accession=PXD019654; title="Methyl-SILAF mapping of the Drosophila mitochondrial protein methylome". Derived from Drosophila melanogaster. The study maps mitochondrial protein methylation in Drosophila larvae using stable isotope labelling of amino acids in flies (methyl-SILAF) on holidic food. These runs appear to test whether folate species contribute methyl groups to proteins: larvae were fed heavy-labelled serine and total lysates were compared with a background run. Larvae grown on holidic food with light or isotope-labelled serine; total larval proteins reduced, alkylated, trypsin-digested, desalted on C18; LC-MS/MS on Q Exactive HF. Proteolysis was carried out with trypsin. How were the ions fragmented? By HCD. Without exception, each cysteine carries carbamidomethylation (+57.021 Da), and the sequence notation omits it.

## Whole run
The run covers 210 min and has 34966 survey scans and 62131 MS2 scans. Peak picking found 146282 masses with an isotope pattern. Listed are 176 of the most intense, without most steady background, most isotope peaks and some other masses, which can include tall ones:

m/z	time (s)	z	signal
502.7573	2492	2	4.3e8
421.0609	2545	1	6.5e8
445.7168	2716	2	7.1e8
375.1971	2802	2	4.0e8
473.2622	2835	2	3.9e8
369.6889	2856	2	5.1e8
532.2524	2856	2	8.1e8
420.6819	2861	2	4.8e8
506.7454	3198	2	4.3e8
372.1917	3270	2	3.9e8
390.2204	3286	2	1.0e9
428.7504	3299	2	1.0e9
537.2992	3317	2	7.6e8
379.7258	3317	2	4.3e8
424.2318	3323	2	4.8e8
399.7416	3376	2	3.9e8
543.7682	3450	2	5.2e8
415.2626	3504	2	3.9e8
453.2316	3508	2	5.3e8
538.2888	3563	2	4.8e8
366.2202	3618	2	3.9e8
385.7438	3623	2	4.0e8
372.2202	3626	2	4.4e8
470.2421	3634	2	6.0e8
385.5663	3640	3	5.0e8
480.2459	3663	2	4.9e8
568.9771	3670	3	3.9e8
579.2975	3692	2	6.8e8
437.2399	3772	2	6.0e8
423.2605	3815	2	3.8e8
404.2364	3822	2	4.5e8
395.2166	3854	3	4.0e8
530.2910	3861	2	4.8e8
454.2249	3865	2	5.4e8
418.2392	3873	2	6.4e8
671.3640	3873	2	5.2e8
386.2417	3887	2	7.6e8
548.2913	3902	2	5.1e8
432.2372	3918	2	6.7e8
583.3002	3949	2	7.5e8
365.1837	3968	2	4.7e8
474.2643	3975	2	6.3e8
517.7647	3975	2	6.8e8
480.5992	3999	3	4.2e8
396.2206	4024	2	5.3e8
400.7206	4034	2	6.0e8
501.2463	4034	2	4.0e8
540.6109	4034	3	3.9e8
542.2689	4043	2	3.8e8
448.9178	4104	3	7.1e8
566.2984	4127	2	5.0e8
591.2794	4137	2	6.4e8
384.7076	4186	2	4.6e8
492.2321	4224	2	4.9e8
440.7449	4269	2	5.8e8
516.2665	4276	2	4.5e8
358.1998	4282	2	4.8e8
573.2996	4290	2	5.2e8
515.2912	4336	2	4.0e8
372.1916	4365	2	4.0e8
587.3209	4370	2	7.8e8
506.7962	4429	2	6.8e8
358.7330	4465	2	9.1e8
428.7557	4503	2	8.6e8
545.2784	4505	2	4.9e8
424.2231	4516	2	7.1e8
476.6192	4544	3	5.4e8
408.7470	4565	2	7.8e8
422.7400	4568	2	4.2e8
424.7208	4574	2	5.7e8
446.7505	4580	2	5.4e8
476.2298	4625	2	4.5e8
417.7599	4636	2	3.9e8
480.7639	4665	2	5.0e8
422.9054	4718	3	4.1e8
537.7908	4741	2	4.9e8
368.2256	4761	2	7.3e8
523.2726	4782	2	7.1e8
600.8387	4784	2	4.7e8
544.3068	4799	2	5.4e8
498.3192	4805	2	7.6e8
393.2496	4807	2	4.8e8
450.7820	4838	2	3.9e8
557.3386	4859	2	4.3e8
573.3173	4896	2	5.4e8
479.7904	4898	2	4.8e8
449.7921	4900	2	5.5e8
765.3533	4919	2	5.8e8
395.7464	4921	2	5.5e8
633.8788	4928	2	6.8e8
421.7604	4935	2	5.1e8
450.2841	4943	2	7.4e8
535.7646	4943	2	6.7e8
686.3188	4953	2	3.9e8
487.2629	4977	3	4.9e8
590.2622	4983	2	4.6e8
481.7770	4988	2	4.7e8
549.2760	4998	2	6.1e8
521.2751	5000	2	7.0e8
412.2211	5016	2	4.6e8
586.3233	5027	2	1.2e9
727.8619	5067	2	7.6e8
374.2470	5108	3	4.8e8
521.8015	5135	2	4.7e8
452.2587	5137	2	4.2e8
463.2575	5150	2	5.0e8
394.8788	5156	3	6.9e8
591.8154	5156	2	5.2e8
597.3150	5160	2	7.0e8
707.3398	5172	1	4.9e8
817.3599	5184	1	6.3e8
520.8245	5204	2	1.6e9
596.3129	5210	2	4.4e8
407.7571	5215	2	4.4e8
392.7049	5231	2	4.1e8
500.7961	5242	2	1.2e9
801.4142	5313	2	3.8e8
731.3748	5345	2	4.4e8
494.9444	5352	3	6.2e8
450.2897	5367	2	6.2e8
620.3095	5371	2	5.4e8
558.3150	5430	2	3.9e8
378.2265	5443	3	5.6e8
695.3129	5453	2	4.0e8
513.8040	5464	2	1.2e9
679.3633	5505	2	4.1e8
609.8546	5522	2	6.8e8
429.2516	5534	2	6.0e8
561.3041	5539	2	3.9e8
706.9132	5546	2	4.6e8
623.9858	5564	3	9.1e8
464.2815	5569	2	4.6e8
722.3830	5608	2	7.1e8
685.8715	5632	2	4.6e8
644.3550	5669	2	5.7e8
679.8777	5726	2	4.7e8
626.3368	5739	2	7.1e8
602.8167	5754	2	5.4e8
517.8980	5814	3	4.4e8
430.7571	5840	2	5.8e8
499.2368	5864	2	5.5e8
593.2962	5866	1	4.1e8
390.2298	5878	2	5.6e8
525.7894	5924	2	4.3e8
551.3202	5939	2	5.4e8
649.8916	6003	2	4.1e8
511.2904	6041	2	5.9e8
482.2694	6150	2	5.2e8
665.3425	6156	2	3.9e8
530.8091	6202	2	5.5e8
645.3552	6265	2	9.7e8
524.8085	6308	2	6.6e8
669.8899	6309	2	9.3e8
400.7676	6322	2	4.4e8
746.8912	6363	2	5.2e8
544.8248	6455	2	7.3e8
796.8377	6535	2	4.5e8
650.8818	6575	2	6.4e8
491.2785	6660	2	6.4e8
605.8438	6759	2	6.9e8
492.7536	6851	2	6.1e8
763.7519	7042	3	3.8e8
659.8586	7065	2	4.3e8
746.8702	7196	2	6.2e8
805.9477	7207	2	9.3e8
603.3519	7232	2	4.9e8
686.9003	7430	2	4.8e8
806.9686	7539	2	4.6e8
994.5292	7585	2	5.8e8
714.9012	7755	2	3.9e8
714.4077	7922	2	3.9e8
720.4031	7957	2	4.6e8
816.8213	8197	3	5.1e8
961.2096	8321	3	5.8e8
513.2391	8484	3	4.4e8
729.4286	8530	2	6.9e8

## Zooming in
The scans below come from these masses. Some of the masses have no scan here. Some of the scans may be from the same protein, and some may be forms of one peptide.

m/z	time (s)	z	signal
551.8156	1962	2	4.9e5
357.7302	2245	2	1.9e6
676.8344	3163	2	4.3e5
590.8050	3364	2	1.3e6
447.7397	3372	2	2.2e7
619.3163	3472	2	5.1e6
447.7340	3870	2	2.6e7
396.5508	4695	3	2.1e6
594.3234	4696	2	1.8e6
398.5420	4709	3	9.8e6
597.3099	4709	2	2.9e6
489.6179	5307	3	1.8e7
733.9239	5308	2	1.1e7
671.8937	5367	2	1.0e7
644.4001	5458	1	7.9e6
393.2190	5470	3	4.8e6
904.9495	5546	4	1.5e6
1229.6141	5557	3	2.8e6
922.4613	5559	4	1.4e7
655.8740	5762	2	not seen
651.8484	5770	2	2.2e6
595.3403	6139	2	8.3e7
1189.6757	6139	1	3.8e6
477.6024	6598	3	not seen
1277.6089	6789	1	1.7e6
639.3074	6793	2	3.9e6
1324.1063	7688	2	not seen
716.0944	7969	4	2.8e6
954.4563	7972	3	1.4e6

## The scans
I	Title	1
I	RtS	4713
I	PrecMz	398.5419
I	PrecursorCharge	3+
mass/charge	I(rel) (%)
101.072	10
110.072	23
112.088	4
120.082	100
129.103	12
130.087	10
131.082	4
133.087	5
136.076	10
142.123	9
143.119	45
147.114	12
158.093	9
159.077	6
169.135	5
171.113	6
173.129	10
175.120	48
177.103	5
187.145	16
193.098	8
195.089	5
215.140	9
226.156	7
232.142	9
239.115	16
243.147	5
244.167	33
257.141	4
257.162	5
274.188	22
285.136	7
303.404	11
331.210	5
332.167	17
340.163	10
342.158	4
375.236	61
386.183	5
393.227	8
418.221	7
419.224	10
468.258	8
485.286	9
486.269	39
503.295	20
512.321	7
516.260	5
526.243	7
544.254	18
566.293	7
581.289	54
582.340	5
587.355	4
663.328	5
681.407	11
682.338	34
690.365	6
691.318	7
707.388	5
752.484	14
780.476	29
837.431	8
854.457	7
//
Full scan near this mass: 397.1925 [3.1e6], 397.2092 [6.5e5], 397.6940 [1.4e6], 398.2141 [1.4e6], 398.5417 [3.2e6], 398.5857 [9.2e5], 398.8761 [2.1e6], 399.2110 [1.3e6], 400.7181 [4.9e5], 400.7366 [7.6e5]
Best candidate: TTHFGFQTVR [confident, 99%]
Protein: 2-methoxy-6-polyprenyl-1,4-benzoquinol methylase, mitochondrial (Coq5, Q9VYF8)
Peak labels:
120.082: imm. F
375.236: y3
175.120: y1
486.269: y4-17
110.072: imm. H
274.188: y2
503.295: y4
544.254: b5
239.115: internal TH
101.072: imm. Q
340.163: b3
485.286: y4-18
158.093: y1-17
837.431: y7-17
691.318: b6
526.243: b5-18
854.457: y7
285.136: internal HF
690.365: y6-17
386.183: internal THF
663.328: a6
516.260: a5
707.388: y6
243.147: y4-18^2
257.162: y2-17
257.141: internal HF-28
342.158: internal HFG
112.088: imm. R-17

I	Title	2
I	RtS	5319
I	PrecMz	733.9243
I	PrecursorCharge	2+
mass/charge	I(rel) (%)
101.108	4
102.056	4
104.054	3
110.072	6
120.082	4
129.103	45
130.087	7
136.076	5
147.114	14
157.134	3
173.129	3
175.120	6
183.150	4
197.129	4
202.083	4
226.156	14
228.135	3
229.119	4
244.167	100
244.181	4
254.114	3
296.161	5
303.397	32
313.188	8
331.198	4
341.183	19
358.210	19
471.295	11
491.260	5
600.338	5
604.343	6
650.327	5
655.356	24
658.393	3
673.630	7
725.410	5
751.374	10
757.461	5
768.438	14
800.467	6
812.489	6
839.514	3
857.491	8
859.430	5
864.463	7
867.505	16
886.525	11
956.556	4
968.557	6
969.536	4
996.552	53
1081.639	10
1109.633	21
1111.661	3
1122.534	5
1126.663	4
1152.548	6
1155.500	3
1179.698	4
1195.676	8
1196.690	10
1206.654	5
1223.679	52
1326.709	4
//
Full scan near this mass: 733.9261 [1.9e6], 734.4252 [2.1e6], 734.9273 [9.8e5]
Best candidate: RVQGVDLVEINPK [confident, 99%]
Protein: Arginase (Arg, O76895)
Peak labels:
244.167: y2
996.552: b9
1223.679: b11
129.103: y1-18
655.356: b6
1109.633: b10
341.183: y3-17
358.210: y3
867.505: b8
768.438: b7
226.156: y2-18
147.114: y1
471.295: y4
1196.690: a11 13C
1081.639: a10
1195.676: a11
130.087: y1-17
812.489: y7
968.557: a9
725.410: prec-17^2
600.338: y5
1206.654: b11-17
101.108: imm. K
102.056: imm. E
229.119: internal DL
839.514: a8
228.135: internal VQ

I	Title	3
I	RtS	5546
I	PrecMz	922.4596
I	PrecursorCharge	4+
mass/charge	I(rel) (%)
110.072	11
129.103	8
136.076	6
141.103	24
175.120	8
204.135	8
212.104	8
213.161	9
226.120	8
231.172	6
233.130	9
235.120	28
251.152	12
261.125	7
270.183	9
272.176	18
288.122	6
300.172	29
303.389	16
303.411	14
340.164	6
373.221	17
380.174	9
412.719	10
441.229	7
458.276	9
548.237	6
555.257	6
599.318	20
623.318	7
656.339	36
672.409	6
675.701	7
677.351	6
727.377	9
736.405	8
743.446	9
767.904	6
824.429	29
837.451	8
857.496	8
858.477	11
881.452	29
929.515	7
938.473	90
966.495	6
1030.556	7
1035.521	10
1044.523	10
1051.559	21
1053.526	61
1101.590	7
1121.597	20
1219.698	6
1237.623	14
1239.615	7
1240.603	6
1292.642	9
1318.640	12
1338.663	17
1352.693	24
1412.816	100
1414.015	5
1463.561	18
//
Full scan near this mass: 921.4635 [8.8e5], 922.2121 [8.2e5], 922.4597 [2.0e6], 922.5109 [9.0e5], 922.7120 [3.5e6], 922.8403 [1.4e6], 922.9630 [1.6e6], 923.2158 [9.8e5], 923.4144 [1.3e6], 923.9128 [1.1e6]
Best candidate: HPYQEKEPLKPWPNQTNPYTGEIGGPAGPEPTR at M+1 [leaning, 65%]; or HPYQEKEPLKPWPNQTN[Deamidated]PYTGEIGGPAGPEPTR [doubtful, 10%]; or HPYQEKEPLKPWPN[Deamidated]QTNPYTGEIGGPAGPEPTR [doubtful, 5%]
Deamidation and a 13C precursor both add about 1 Da.
Protein: Succinate dehydrogenase assembly factor 4, mitochondrial (Sirup, Q9VLU6)
Peak labels for the leading candidate:
938.473: y10
656.339: y6
824.429: y8
881.452: y9
235.120: b2
1051.559: y11
599.318: y5
373.221: y3
1338.663: y14
1237.623: y13
110.072: imm. H
1044.523: b17^2
412.719: y8^2
1035.521: b17-18^2
380.174: b3-18
727.377: y7
212.104: internal GGP
226.120: internal GPA
175.120: y1
441.229: y9^2
340.164: internal PNQ
288.122: internal TGE
555.257: internal PNQTN
136.076: imm. Y
548.237: internal PYTGE

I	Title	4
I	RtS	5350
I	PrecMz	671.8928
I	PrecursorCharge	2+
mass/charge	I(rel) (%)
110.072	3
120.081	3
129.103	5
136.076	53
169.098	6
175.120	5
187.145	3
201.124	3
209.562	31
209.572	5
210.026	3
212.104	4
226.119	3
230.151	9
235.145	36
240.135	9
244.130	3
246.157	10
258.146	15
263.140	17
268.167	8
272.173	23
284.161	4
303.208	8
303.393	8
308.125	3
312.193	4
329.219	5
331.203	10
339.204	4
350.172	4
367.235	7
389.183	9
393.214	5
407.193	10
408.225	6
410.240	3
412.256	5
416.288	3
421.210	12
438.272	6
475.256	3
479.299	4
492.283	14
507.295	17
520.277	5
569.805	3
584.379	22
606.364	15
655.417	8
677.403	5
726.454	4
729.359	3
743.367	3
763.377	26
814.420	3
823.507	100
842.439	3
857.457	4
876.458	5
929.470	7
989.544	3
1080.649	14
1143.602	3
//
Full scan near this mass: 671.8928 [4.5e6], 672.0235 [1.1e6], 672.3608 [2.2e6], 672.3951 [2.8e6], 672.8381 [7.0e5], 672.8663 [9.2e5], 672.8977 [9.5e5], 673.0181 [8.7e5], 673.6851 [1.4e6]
Best candidate: YVSGIPAAPAVVAK [confident, 99%]
Protein: Cuticle protein 16.5 (Dmel\CG13047, Q9VV18)
Peak labels:
823.507: y9
136.076: imm. Y
235.145: a2
584.379: y6
507.295: internal PAAPAV
263.140: b2
258.146: internal SGI
492.283: a5
1080.649: y12
407.193: b4
389.183: b4-18
240.135: internal PAA
655.417: y7
268.167: internal GIP
367.235: internal PAVV
438.272: internal PAVVA
169.098: internal PA
408.225: internal PAAPA
129.103: y1-18
520.277: b5
412.256: y9^2
339.204: internal GIPA
350.172: b3
726.454: y8
416.288: y4
226.119: internal VSG-18
244.130: internal VSG
201.124: y2-17
Probably mixed in: RGAGTKENPNLIPSAFDAR (3+, m/z 672.02): y1 175.120, y2 246.157, y7 763.377, b8 814.420, y8 876.458, y9 989.544

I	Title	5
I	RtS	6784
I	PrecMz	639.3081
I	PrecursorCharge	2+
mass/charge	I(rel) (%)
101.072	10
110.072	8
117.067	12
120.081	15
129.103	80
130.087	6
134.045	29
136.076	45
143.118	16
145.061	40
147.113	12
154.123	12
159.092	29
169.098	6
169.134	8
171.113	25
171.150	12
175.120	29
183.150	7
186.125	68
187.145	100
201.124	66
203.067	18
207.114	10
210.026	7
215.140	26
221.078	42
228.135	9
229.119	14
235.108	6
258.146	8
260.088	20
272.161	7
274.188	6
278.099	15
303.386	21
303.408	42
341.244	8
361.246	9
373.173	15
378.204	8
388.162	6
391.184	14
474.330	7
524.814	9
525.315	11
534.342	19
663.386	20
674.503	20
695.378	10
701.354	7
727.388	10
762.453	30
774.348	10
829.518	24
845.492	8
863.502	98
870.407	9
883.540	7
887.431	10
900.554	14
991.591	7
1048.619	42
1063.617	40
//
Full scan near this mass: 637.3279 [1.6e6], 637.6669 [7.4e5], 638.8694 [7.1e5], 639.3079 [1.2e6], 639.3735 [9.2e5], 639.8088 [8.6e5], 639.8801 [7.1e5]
Best candidate: WSNIDTGILGSD [confident, 99%]
Protein: Arginase (Arg, O76895)
Peak labels:
221.078: y2
159.092: imm. W
134.045: y1
260.088: y3-18
203.067: y2-18
373.173: y4-18
278.099: y3
391.184: y4
774.348: b7
887.431: b8
870.407: b8-17
388.162: b3
Probably mixed in: DIGKTVEFLVR (2+, m/z 638.87): y1 175.120, b2 229.119, y2 274.188, y4 534.342, y5 663.386, y6 762.453, y7 863.502, y9 1048.619

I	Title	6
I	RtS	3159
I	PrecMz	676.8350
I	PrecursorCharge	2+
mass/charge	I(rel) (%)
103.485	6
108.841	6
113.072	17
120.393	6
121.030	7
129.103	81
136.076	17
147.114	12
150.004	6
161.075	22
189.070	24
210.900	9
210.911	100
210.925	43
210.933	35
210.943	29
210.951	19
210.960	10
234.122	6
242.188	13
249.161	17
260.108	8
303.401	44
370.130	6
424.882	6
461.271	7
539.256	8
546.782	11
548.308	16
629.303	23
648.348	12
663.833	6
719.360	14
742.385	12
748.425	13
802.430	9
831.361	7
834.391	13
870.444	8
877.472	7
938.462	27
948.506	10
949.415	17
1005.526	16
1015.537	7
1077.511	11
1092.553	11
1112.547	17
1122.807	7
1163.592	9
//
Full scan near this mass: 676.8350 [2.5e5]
Best candidate: GMASGAESISGKEK at M+1 [confident, 99%]
Protein: 2-methoxy-6-polyprenyl-1,4-benzoquinol methylase, mitochondrial (Coq5, Q9VYF8)
Peak labels:
129.103: y1-18
189.070: b2
161.075: a2
1005.526: y10
548.308: y5
748.425: y7
147.114: y1
1092.553: y11
546.782: y11^2
948.506: y9
1163.592: y12
260.108: b3
877.472: y8
461.271: y4

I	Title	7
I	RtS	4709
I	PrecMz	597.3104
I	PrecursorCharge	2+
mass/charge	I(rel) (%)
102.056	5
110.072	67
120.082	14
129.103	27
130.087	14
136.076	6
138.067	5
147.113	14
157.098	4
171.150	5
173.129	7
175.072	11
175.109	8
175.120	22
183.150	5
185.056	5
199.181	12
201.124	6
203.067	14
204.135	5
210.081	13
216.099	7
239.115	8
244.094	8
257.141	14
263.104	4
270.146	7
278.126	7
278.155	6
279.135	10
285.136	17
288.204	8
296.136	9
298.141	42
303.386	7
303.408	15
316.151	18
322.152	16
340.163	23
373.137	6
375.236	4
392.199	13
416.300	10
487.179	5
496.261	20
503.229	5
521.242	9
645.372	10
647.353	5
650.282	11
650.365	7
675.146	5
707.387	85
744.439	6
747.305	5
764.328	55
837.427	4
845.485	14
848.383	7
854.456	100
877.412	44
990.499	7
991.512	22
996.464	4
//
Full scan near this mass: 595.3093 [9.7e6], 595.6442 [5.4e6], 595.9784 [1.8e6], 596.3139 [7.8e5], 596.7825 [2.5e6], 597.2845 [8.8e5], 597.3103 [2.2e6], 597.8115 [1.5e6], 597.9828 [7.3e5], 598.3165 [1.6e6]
Same neutral mass as scan 1, at another charge and at about the same time. Recurring here: that scan's b3, y1, y3, y6 and y7.
Best candidate: TTHFGFQTVR [confident, 99%]
Protein: 2-methoxy-6-polyprenyl-1,4-benzoquinol methylase, mitochondrial (Coq5, Q9VYF8)
Peak labels:
854.456: y7
707.387: y6
110.072: imm. H
340.163: b3
175.120: y1
991.512: y8
496.261: y8^2
285.136: internal HF
322.152: b3-18
257.141: internal HF-28
120.082: imm. F
239.115: internal TH
175.109: a2
650.365: y5
173.129: internal TV-28
201.124: internal TV
375.236: y3
837.427: y7-17
Probably mixed in: FDADKDGVVTVNDIRK (3+, m/z 597.98): y1 147.113, b2 263.104, y3 416.300, y5 645.372, y6 744.439, y7 845.485, b8 848.383

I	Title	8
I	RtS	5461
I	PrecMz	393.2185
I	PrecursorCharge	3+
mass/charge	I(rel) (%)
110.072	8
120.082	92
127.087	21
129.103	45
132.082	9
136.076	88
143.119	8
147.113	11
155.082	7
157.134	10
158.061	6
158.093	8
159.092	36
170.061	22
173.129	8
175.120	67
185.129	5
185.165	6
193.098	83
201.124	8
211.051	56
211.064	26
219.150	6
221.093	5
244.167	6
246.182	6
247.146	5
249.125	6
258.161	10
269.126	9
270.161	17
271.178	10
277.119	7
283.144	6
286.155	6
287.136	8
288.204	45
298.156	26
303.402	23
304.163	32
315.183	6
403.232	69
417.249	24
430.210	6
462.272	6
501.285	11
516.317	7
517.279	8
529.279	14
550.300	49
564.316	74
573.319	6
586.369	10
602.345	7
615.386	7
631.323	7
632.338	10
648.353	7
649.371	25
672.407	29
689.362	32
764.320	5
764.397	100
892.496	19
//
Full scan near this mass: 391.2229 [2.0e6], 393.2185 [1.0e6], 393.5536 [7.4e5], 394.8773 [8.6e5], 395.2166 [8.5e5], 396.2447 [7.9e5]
Best candidate: VWKDVFVER [confident, 99%]
Protein: 2-methoxy-6-polyprenyl-1,4-benzoquinol methylase, mitochondrial (Coq5, Q9VYF8)
Peak labels:
764.397: y6
120.082: imm. F
403.232: y3
175.120: y1
550.300: y4
159.092: imm. W
304.163: y2
649.371: y5
892.496: y7
529.279: b4
501.285: a4
632.338: y5-17
258.161: a2
158.093: y1-17
287.136: y2-17
286.155: b2
430.210: internal WKD

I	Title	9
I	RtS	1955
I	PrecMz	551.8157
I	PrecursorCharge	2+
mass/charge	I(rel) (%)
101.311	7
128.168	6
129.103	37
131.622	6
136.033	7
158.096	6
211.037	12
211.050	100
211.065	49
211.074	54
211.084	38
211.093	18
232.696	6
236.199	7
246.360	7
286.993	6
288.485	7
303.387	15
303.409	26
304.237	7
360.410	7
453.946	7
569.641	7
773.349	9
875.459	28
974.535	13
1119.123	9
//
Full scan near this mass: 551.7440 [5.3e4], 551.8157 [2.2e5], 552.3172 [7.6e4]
Best candidate: none found

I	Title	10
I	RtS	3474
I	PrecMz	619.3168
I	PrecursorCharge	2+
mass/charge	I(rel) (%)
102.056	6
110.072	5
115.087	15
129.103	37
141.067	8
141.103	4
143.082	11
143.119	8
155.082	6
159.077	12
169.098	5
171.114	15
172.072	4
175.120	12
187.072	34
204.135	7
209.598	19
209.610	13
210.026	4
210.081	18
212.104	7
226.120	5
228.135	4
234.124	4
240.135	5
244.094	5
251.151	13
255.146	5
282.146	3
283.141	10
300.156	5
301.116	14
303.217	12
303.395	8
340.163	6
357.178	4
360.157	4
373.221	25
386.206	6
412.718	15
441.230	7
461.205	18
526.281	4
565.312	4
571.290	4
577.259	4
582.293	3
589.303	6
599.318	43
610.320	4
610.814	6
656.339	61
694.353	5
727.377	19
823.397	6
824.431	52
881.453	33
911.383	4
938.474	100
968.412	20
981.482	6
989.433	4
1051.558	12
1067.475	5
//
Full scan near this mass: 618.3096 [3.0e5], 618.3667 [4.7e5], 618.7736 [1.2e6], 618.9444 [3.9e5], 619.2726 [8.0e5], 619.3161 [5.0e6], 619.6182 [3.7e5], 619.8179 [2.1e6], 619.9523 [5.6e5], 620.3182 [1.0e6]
Best candidate: GEIGGPAGPEPTR [confident, 99%]
Protein: Succinate dehydrogenase assembly factor 4, mitochondrial (Sirup, Q9VLU6)
Peak labels:
938.474: y10
656.339: y6
824.431: y8
599.318: y5
187.072: b2
881.453: y9
373.221: y3
727.377: y7
171.114: internal IG
412.718: y8^2
175.120: y1
1051.558: y11
159.077: a2
283.141: internal GGPA
143.119: internal IG-28
212.104: internal GGP
441.230: y9^2
102.056: imm. E
155.082: internal GP
226.120: internal GPA
300.156: b3
169.098: internal PA
526.281: y11^2
357.178: b4
141.103: internal PA-28
228.135: internal IGG
282.146: b3-18
582.293: b7

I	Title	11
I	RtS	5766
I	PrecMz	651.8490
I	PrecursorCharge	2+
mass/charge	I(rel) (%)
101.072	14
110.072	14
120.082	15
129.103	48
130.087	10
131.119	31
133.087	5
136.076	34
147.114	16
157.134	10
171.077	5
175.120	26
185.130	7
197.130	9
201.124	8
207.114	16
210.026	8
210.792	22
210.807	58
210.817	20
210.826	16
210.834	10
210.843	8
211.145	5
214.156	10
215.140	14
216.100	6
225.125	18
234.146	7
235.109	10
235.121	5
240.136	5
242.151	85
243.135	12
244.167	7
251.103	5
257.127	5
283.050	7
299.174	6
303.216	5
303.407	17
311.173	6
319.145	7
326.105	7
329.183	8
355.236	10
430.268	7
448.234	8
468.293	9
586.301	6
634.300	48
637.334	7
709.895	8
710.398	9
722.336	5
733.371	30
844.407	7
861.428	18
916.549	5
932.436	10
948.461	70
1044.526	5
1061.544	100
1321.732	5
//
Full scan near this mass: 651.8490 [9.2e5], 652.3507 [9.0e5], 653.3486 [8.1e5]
Best candidate: IQLSQVGECLR [confident, 99%]
Protein: Myosin-2 essential light chain (Mlc-c, P54357)
Peak labels:
1061.544: y9
242.151: b2
948.461: y8
634.300: y5
733.371: y6
175.120: y1
225.125: b2-17
861.428: y7
101.072: imm. Q
214.156: a2
355.236: b3
448.234: y3
329.183: internal QLS
201.124: internal LS
844.407: y7-17
216.100: internal SQ
586.301: y10-18^2
311.173: internal QLS-18
1044.526: y9-17

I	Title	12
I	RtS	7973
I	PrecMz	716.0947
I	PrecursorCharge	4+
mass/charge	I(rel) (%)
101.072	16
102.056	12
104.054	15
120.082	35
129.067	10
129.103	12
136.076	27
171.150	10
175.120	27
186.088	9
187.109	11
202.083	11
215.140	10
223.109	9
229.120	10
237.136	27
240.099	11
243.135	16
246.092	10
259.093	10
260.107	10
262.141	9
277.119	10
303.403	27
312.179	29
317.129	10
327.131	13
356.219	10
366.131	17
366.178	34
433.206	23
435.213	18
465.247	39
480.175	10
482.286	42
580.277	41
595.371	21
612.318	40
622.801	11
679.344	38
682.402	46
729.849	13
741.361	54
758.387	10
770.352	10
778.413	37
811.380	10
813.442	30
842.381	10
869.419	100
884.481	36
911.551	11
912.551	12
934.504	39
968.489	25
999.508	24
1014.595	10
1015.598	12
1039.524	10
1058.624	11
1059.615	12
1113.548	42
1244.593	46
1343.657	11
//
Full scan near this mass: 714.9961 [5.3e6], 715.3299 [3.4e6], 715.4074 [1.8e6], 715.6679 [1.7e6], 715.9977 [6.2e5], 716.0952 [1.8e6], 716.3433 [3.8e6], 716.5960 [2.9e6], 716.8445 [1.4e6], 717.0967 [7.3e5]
Best candidate: VHEVFEQVANSYDVMNDAMSLGIHR [confident, 99%]
Protein: 2-methoxy-6-polyprenyl-1,4-benzoquinol methylase, mitochondrial (Coq5, Q9VYF8)
Peak labels:
869.419: b7
741.361: b6
682.402: y6
1244.593: y11
1113.548: y10
482.286: y4
612.318: b5
465.247: b4
884.481: y8
120.082: imm. F
366.178: b3
813.442: y7
312.179: y2
237.136: b2
175.120: y1
136.076: imm. Y
968.489: b8
999.508: y9
595.371: y5
435.213: b7^2
366.131: internal SYD
101.072: imm. Q
104.054: imm. M
729.849: y13^2
102.056: imm. E
622.801: y11^2
202.083: internal NS
1343.657: y12
1039.524: b9
246.092: internal MN
480.175: internal NSYD
277.119: internal FE
229.120: internal EV
811.380: y14^2
186.088: internal AN

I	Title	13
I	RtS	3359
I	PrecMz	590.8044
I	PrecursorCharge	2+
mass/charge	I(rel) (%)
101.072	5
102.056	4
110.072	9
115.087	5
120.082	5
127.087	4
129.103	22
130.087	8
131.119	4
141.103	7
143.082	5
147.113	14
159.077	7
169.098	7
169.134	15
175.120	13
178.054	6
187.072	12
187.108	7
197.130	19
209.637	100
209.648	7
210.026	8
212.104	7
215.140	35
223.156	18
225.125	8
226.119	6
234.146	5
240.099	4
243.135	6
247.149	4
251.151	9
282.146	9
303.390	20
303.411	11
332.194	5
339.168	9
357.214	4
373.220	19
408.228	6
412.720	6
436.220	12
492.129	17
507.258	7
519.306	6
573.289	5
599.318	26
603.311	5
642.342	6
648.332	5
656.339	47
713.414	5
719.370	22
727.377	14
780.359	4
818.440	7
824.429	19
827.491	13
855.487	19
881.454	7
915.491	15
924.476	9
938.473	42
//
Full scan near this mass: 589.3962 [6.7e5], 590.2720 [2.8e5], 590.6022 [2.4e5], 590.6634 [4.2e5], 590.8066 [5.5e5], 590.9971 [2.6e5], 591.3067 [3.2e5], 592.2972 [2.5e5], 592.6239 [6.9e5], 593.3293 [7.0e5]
Relative to scan 10, the neutral mass is about 57.02 Da lighter. The peaks in common include that scan's y3, y5, y6, y7, y8, y8^2, y9 and y10. Moved by the same mass: scan 10's b3 to 243.135 (b2 here).
Best candidate: EIGGPAGPEPTR [confident, 99%]
Protein: Succinate dehydrogenase assembly factor 4, mitochondrial (Sirup, Q9VLU6)
Peak labels:
656.339: y6
938.473: y10
215.140: a2
599.318: y5
824.429: y8
373.220: y3
727.377: y7
175.120: y1
436.220: b5-18
282.146: b3-18
339.168: b4-18
225.125: b2-18
212.104: internal GGP
881.454: y9
507.258: b6-18
412.720: y8^2
243.135: b2
226.119: internal GPA
102.056: a1

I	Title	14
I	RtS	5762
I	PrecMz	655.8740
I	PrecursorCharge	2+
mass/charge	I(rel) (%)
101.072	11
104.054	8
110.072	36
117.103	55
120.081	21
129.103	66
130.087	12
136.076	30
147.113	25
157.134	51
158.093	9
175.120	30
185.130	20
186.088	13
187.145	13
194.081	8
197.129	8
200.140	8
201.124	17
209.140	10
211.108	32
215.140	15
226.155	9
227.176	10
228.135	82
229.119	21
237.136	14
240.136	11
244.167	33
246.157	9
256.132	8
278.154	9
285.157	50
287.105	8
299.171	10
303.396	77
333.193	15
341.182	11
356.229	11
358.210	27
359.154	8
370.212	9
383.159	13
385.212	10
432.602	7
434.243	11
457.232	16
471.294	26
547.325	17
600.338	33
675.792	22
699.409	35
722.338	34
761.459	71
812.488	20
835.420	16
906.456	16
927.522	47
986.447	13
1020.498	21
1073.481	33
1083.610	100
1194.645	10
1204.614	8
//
Relative to scan 2, the neutral mass is about 156.10 Da lighter. Shared peaks include scan 2's y1, y2, y3, y4, y5 and y7.
Best candidate: VQGVDLVEINPK [confident, 99%]
Protein: Arginase (Arg, O76895)
Peak labels:
1083.610: y10
228.135: b2
129.103: y1-18
285.157: b3
927.522: y8
699.409: y6
600.338: y5
244.167: y2
211.108: b2-17
358.210: y3
471.294: y4
147.113: y1
812.488: y7
457.232: internal DLVE
130.087: y1-17
101.072: imm. Q
341.182: y3-17
385.212: internal GVDL
1194.645: y11-17
226.155: y2-18
200.140: a2

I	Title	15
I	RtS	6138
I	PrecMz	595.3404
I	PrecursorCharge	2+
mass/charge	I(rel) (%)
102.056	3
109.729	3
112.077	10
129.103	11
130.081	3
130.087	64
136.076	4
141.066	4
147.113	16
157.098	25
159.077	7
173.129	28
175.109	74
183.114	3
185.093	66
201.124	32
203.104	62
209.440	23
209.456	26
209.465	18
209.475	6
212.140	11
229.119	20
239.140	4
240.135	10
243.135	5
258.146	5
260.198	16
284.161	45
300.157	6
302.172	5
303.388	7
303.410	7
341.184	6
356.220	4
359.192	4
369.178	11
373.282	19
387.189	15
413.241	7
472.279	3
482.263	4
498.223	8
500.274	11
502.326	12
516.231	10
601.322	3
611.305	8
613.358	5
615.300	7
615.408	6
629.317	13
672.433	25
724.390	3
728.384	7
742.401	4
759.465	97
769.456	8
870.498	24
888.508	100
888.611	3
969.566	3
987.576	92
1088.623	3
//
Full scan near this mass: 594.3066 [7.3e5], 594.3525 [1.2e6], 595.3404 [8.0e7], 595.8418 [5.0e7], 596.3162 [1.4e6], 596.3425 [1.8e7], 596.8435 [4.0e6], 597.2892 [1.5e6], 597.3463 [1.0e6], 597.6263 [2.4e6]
Best candidate: TTVESGLEILK [confident, 99%]
Protein: Arginase (Arg, O76895)
Peak labels:
888.508: y8
759.465: y7
987.576: y9
175.109: a2
185.093: b2-18
130.087: y1-17
203.104: b2
284.161: b3-18
201.124: internal TV
173.129: internal TV-28
672.433: y6
870.498: y8-18
229.119: internal VE
373.282: y3
260.198: y2
147.113: y1
387.189: internal ESGL
502.326: y4
129.103: y1-18
240.135: internal SGL-18
413.241: internal GLEI
615.408: y5
300.157: internal GLE
258.146: internal SGL
302.172: b3
243.135: internal LE
356.220: internal LEI
969.566: y9-18
102.056: imm. E
1088.623: y10
183.114: internal TV-18

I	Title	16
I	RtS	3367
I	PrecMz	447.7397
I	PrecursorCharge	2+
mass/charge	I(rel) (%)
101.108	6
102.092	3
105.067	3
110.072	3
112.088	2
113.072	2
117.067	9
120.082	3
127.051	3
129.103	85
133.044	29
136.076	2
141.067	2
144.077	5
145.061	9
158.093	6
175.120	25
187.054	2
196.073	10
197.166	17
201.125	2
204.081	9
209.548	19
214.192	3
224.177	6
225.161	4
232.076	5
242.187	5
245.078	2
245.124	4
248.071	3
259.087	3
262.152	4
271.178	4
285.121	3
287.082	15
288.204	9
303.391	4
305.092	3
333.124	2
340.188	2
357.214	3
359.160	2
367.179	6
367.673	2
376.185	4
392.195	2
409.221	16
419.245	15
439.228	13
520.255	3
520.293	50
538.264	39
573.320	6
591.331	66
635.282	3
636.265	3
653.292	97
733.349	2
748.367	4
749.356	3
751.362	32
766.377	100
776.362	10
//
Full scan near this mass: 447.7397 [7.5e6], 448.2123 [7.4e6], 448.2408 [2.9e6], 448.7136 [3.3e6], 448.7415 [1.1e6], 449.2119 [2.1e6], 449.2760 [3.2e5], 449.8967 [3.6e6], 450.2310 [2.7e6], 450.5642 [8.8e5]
Best candidate: KLDEFSR [confident, 99%]
Protein: Succinate dehydrogenase assembly factor 4, mitochondrial (Sirup, Q9VLU6)
Peak labels:
766.377: y6
653.292: y5
538.264: y4
175.120: y1
409.221: y3
439.228: prec-17^2
224.177: b2-18
158.093: y1-17
101.108: a1
242.187: b2
225.161: b2-17
245.124: y2-17
262.152: y2
748.367: y6-18
357.214: b3
520.255: y4-18
120.082: imm. F
636.265: y5-17
635.282: y5-18
749.356: y6-17
214.192: a2
245.078: internal DE
112.088: imm. R-17
392.195: y3-17
340.188: b3-17

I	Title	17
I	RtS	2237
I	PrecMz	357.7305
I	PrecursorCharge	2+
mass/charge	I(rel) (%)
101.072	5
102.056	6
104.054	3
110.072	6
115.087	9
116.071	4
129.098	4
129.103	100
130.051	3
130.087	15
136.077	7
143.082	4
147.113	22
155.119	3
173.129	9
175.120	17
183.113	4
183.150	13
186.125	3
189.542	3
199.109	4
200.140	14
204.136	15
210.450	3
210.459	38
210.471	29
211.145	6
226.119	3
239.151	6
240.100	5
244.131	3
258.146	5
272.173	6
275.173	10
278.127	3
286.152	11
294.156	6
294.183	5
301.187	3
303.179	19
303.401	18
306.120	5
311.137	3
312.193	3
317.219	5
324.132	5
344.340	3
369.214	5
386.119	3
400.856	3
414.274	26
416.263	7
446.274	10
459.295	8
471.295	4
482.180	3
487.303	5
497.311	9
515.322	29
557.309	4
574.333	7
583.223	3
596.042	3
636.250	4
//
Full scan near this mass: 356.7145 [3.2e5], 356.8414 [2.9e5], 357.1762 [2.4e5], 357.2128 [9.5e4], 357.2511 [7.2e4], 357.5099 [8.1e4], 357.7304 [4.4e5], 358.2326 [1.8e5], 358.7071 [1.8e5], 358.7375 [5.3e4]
Best candidate: AKTPLGK [fairly confident, 85%]
Protein: Succinate dehydrogenase assembly factor 4, mitochondrial (Sirup, Q9VLU6)
Peak labels:
129.103: y1-18
515.322: y5
414.274: y4
147.113: y1
204.136: y2
130.087: y1-17
200.140: b2
497.311: y5-18
317.219: y3
294.183: internal TPL-18
369.214: internal TPLG
183.113: b2-17
312.193: internal TPL
301.187: b3
186.125: y2-18

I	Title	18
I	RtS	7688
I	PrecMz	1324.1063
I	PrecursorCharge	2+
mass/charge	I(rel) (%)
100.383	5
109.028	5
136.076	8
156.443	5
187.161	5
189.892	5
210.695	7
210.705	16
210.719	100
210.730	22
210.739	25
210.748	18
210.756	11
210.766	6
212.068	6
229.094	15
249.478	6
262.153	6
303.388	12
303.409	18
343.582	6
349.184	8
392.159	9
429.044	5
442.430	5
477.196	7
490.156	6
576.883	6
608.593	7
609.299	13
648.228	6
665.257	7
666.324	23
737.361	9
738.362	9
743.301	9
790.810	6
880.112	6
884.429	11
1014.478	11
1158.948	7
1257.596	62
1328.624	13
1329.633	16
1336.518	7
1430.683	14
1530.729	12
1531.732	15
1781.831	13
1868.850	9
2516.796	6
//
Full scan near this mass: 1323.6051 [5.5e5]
Best candidate: NNYDGTLSSYTTAPFEFAGPYSSR at M+2 [confident, 99%]
Protein: Cuticle protein 16.5 (Dmel\CG13047, Q9VV18)
Peak labels:
1257.596: y11
666.324: y6
1329.633: y12 13C
229.094: b2
1531.732: y14 13C
1328.624: y12
609.299: y5
1530.729: y14
884.429: y8
738.362: y7 13C
392.159: b3
737.361: y7
349.184: y3
136.076: imm. Y
665.257: b6
262.153: y2
648.228: b6-17
490.156: b4-17
212.068: b2-17

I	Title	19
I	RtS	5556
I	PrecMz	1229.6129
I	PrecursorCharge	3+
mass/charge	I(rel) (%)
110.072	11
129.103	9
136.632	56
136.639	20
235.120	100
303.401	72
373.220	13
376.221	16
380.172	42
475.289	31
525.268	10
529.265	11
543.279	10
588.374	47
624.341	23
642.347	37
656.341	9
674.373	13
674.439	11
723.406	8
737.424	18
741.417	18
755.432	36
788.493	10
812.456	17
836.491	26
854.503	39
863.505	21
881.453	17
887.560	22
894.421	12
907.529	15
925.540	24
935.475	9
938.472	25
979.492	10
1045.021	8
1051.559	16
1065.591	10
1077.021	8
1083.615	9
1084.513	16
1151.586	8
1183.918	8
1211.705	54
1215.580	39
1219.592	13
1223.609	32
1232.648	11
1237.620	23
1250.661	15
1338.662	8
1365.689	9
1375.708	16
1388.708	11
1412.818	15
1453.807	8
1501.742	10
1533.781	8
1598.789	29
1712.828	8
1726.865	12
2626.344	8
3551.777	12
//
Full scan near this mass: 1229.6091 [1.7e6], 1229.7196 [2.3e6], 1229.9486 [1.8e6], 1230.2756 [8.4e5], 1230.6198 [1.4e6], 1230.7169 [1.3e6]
Best candidate: HPYQEKEPLKPWPNQTNPYTGEIGGPAGPEPTR at M+1 [leaning, 80%]; or HPYQEKEPLKPWPN[Deamidated]QTNPYTGEIGGPAGPEPTR [doubtful, 5%]
Deamidation and a 13C precursor both add about 1 Da.
Protein: Succinate dehydrogenase assembly factor 4, mitochondrial (Sirup, Q9VLU6)
Peak labels for the leading candidate:
235.120: b2
380.172: b3-18
1223.609: prec-17^3
1598.789: y16
938.472: y10
1237.620: y13
881.453: y9
1051.559: y11
1250.661: b10
373.220: y3
1726.865: b14-18
894.421: b7-18
1232.648: b10-18
110.072: imm. H
1501.742: y15
656.341: y6
1365.689: b23-18^2
1712.828: y17
1533.781: b12
1338.662: y14
1077.021: y21^2

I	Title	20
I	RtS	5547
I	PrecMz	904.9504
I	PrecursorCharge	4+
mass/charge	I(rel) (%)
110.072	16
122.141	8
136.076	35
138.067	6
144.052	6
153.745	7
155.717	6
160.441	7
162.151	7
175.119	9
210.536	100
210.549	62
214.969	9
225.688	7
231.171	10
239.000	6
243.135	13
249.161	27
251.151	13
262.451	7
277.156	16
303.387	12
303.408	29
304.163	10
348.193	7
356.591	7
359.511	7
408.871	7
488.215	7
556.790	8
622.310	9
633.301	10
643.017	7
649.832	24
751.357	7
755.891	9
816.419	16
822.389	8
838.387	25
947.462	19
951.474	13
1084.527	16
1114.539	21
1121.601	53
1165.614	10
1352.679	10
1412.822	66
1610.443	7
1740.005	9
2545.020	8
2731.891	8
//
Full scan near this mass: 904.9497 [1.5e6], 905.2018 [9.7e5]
Best candidate: YLNNQPNPQQRPSHVTVSDINQHMLNVGEER at M+2 [tentative, 55%]
Protein: 2-methoxy-6-polyprenyl-1,4-benzoquinol methylase, mitochondrial (Coq5, Q9VYF8), if the peptide is right
Peak labels:
136.076: imm. Y
249.161: a2
947.462: y8
277.156: b2
816.419: y7
110.072: imm. H
1084.527: y9
633.301: b5
304.163: y2
175.119: y1
488.215: b4-17

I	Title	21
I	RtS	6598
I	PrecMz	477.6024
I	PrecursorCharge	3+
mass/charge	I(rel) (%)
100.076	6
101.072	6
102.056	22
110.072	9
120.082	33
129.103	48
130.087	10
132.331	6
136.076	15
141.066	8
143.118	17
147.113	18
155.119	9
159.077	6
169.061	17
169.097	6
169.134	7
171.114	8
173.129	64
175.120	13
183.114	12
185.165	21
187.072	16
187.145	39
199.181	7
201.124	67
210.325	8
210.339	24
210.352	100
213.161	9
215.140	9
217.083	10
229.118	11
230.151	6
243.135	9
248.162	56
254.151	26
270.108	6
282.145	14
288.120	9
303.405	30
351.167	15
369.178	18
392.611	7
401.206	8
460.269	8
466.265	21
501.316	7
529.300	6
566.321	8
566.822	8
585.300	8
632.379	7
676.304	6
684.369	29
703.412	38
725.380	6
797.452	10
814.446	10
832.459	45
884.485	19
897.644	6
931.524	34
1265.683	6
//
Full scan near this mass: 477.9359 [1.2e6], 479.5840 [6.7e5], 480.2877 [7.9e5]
Best candidate: EGISIVEALRDTK [confident, 99%]
Protein: Arginase (Arg, O76895)
Peak labels:
248.162: y2
129.103: y1-18
832.459: y7
703.412: y6
931.524: y8
102.056: a1
466.265: y8^2
147.113: y1
369.178: b4-18
169.061: b2-18
187.072: b2
282.145: b3-18
130.087: y1-17
814.446: y7-18
566.822: y10^2 13C
566.321: y10^2
632.379: y5
230.151: y2-18
159.077: a2

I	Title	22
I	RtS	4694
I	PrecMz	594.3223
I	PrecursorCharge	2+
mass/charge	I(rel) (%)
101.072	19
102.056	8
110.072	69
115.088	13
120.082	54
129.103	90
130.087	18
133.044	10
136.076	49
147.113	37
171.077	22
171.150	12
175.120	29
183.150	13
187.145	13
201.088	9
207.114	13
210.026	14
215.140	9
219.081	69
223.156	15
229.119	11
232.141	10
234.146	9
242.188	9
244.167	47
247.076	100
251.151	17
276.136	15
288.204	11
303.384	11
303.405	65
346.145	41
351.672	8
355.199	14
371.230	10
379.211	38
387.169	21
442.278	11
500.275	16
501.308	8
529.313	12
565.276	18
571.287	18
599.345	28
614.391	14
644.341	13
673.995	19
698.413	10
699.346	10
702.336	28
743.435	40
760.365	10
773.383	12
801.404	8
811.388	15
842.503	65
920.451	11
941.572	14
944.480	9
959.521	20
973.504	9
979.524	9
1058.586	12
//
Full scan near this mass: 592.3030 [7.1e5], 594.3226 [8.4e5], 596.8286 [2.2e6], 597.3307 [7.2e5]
Best candidate: DMVVEIKEPK [confident, 99%]
Protein: Succinate dehydrogenase assembly factor 4, mitochondrial (Sirup, Q9VLU6)
Peak labels:
247.076: b2
129.103: y1-18
219.081: a2
842.503: y7
244.167: y2
346.145: b3
743.435: y6
147.113: y1
130.087: y1-17
500.275: internal EIKE
355.199: y3-18
941.572: y8
614.391: y5
371.230: internal EIK
944.480: b8
501.308: y4
102.056: imm. E

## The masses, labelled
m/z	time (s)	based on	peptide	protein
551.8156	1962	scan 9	unknown	-
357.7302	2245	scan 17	AKTPLGK	Sirup
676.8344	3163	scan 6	GMASGAESISGKEK at M+1	Coq5
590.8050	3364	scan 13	EIGGPAGPEPTR	Sirup
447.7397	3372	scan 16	KLDEFSR	Sirup
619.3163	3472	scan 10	GEIGGPAGPEPTR	Sirup
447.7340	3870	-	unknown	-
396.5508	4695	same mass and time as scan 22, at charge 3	DMVVEIKEPK	Sirup
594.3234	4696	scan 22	DMVVEIKEPK	Sirup
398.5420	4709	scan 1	TTHFGFQTVR	Coq5
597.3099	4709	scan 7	TTHFGFQTVR	Coq5
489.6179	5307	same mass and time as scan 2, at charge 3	RVQGVDLVEINPK	Arg
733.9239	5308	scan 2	RVQGVDLVEINPK	Arg
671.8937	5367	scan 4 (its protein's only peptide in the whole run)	YVSGIPAAPAVVAK	Cuticle protein 16.5 (Q9VV18) (rests on one peptide)
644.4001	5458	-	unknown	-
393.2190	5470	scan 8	VWKDVFVER	Coq5
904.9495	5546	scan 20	YLNNQPNPQQRPSHVTVSDINQHMLNVGEER at M+2 (uncertain)	Coq5, if the peptide is right
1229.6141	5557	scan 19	HPYQEKEPLKPWPNQTNPYTGEIGGPAGPEPTR at M+1 (uncertain)	Sirup
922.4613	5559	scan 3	HPYQEKEPLKPWPNQTNPYTGEIGGPAGPEPTR at M+1 (uncertain)	Sirup
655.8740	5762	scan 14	VQGVDLVEINPK	Arg
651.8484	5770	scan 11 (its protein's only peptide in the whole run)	IQLSQVGECLR	Mlc-c (rests on one peptide)
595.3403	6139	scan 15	TTVESGLEILK	Arg
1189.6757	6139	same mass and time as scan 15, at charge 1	TTVESGLEILK	Arg
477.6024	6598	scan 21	EGISIVEALRDTK	Arg
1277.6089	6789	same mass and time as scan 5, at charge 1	WSNIDTGILGSD	Arg
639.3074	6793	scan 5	WSNIDTGILGSD	Arg
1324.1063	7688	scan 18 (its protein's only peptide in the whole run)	NNYDGTLSSYTTAPFEFAGPYSSR at M+2	Cuticle protein 16.5 (Q9VV18) (rests on one peptide)
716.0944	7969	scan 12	VHEVFEQVANSYDVMNDAMSLGIHR	Coq5
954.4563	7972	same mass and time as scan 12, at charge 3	VHEVFEQVANSYDVMNDAMSLGIHR	Coq5

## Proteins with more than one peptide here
- Scans 1, 6, 7, 8 and 12: 4 peptides of 2-methoxy-6-polyprenyl-1,4-benzoquinol methylase, mitochondrial (Coq5, Q9VYF8). These scans cover residues 31-54 and 62-95 of its 301 residues. Scan 20 may belong here too.
- Scans 2, 5, 14, 15 and 21: 5 peptides of Arginase (Arg, O76895). These scans cover residues 285-310, 319-329 and 340-351 of its 351 residues.
- Scans 3, 10, 13, 16, 17, 19 and 22: 6 peptides of Succinate dehydrogenase assembly factor 4, mitochondrial (Sirup, Q9VLU6). These scans cover residues 36-45 and 60-105 of its 118 residues.
- Scans 4 and 18: 2 peptides of Cuticle protein 16.5 (Dmel\CG13047, Q9VV18). These scans cover residues 52-89 of its 170 residues.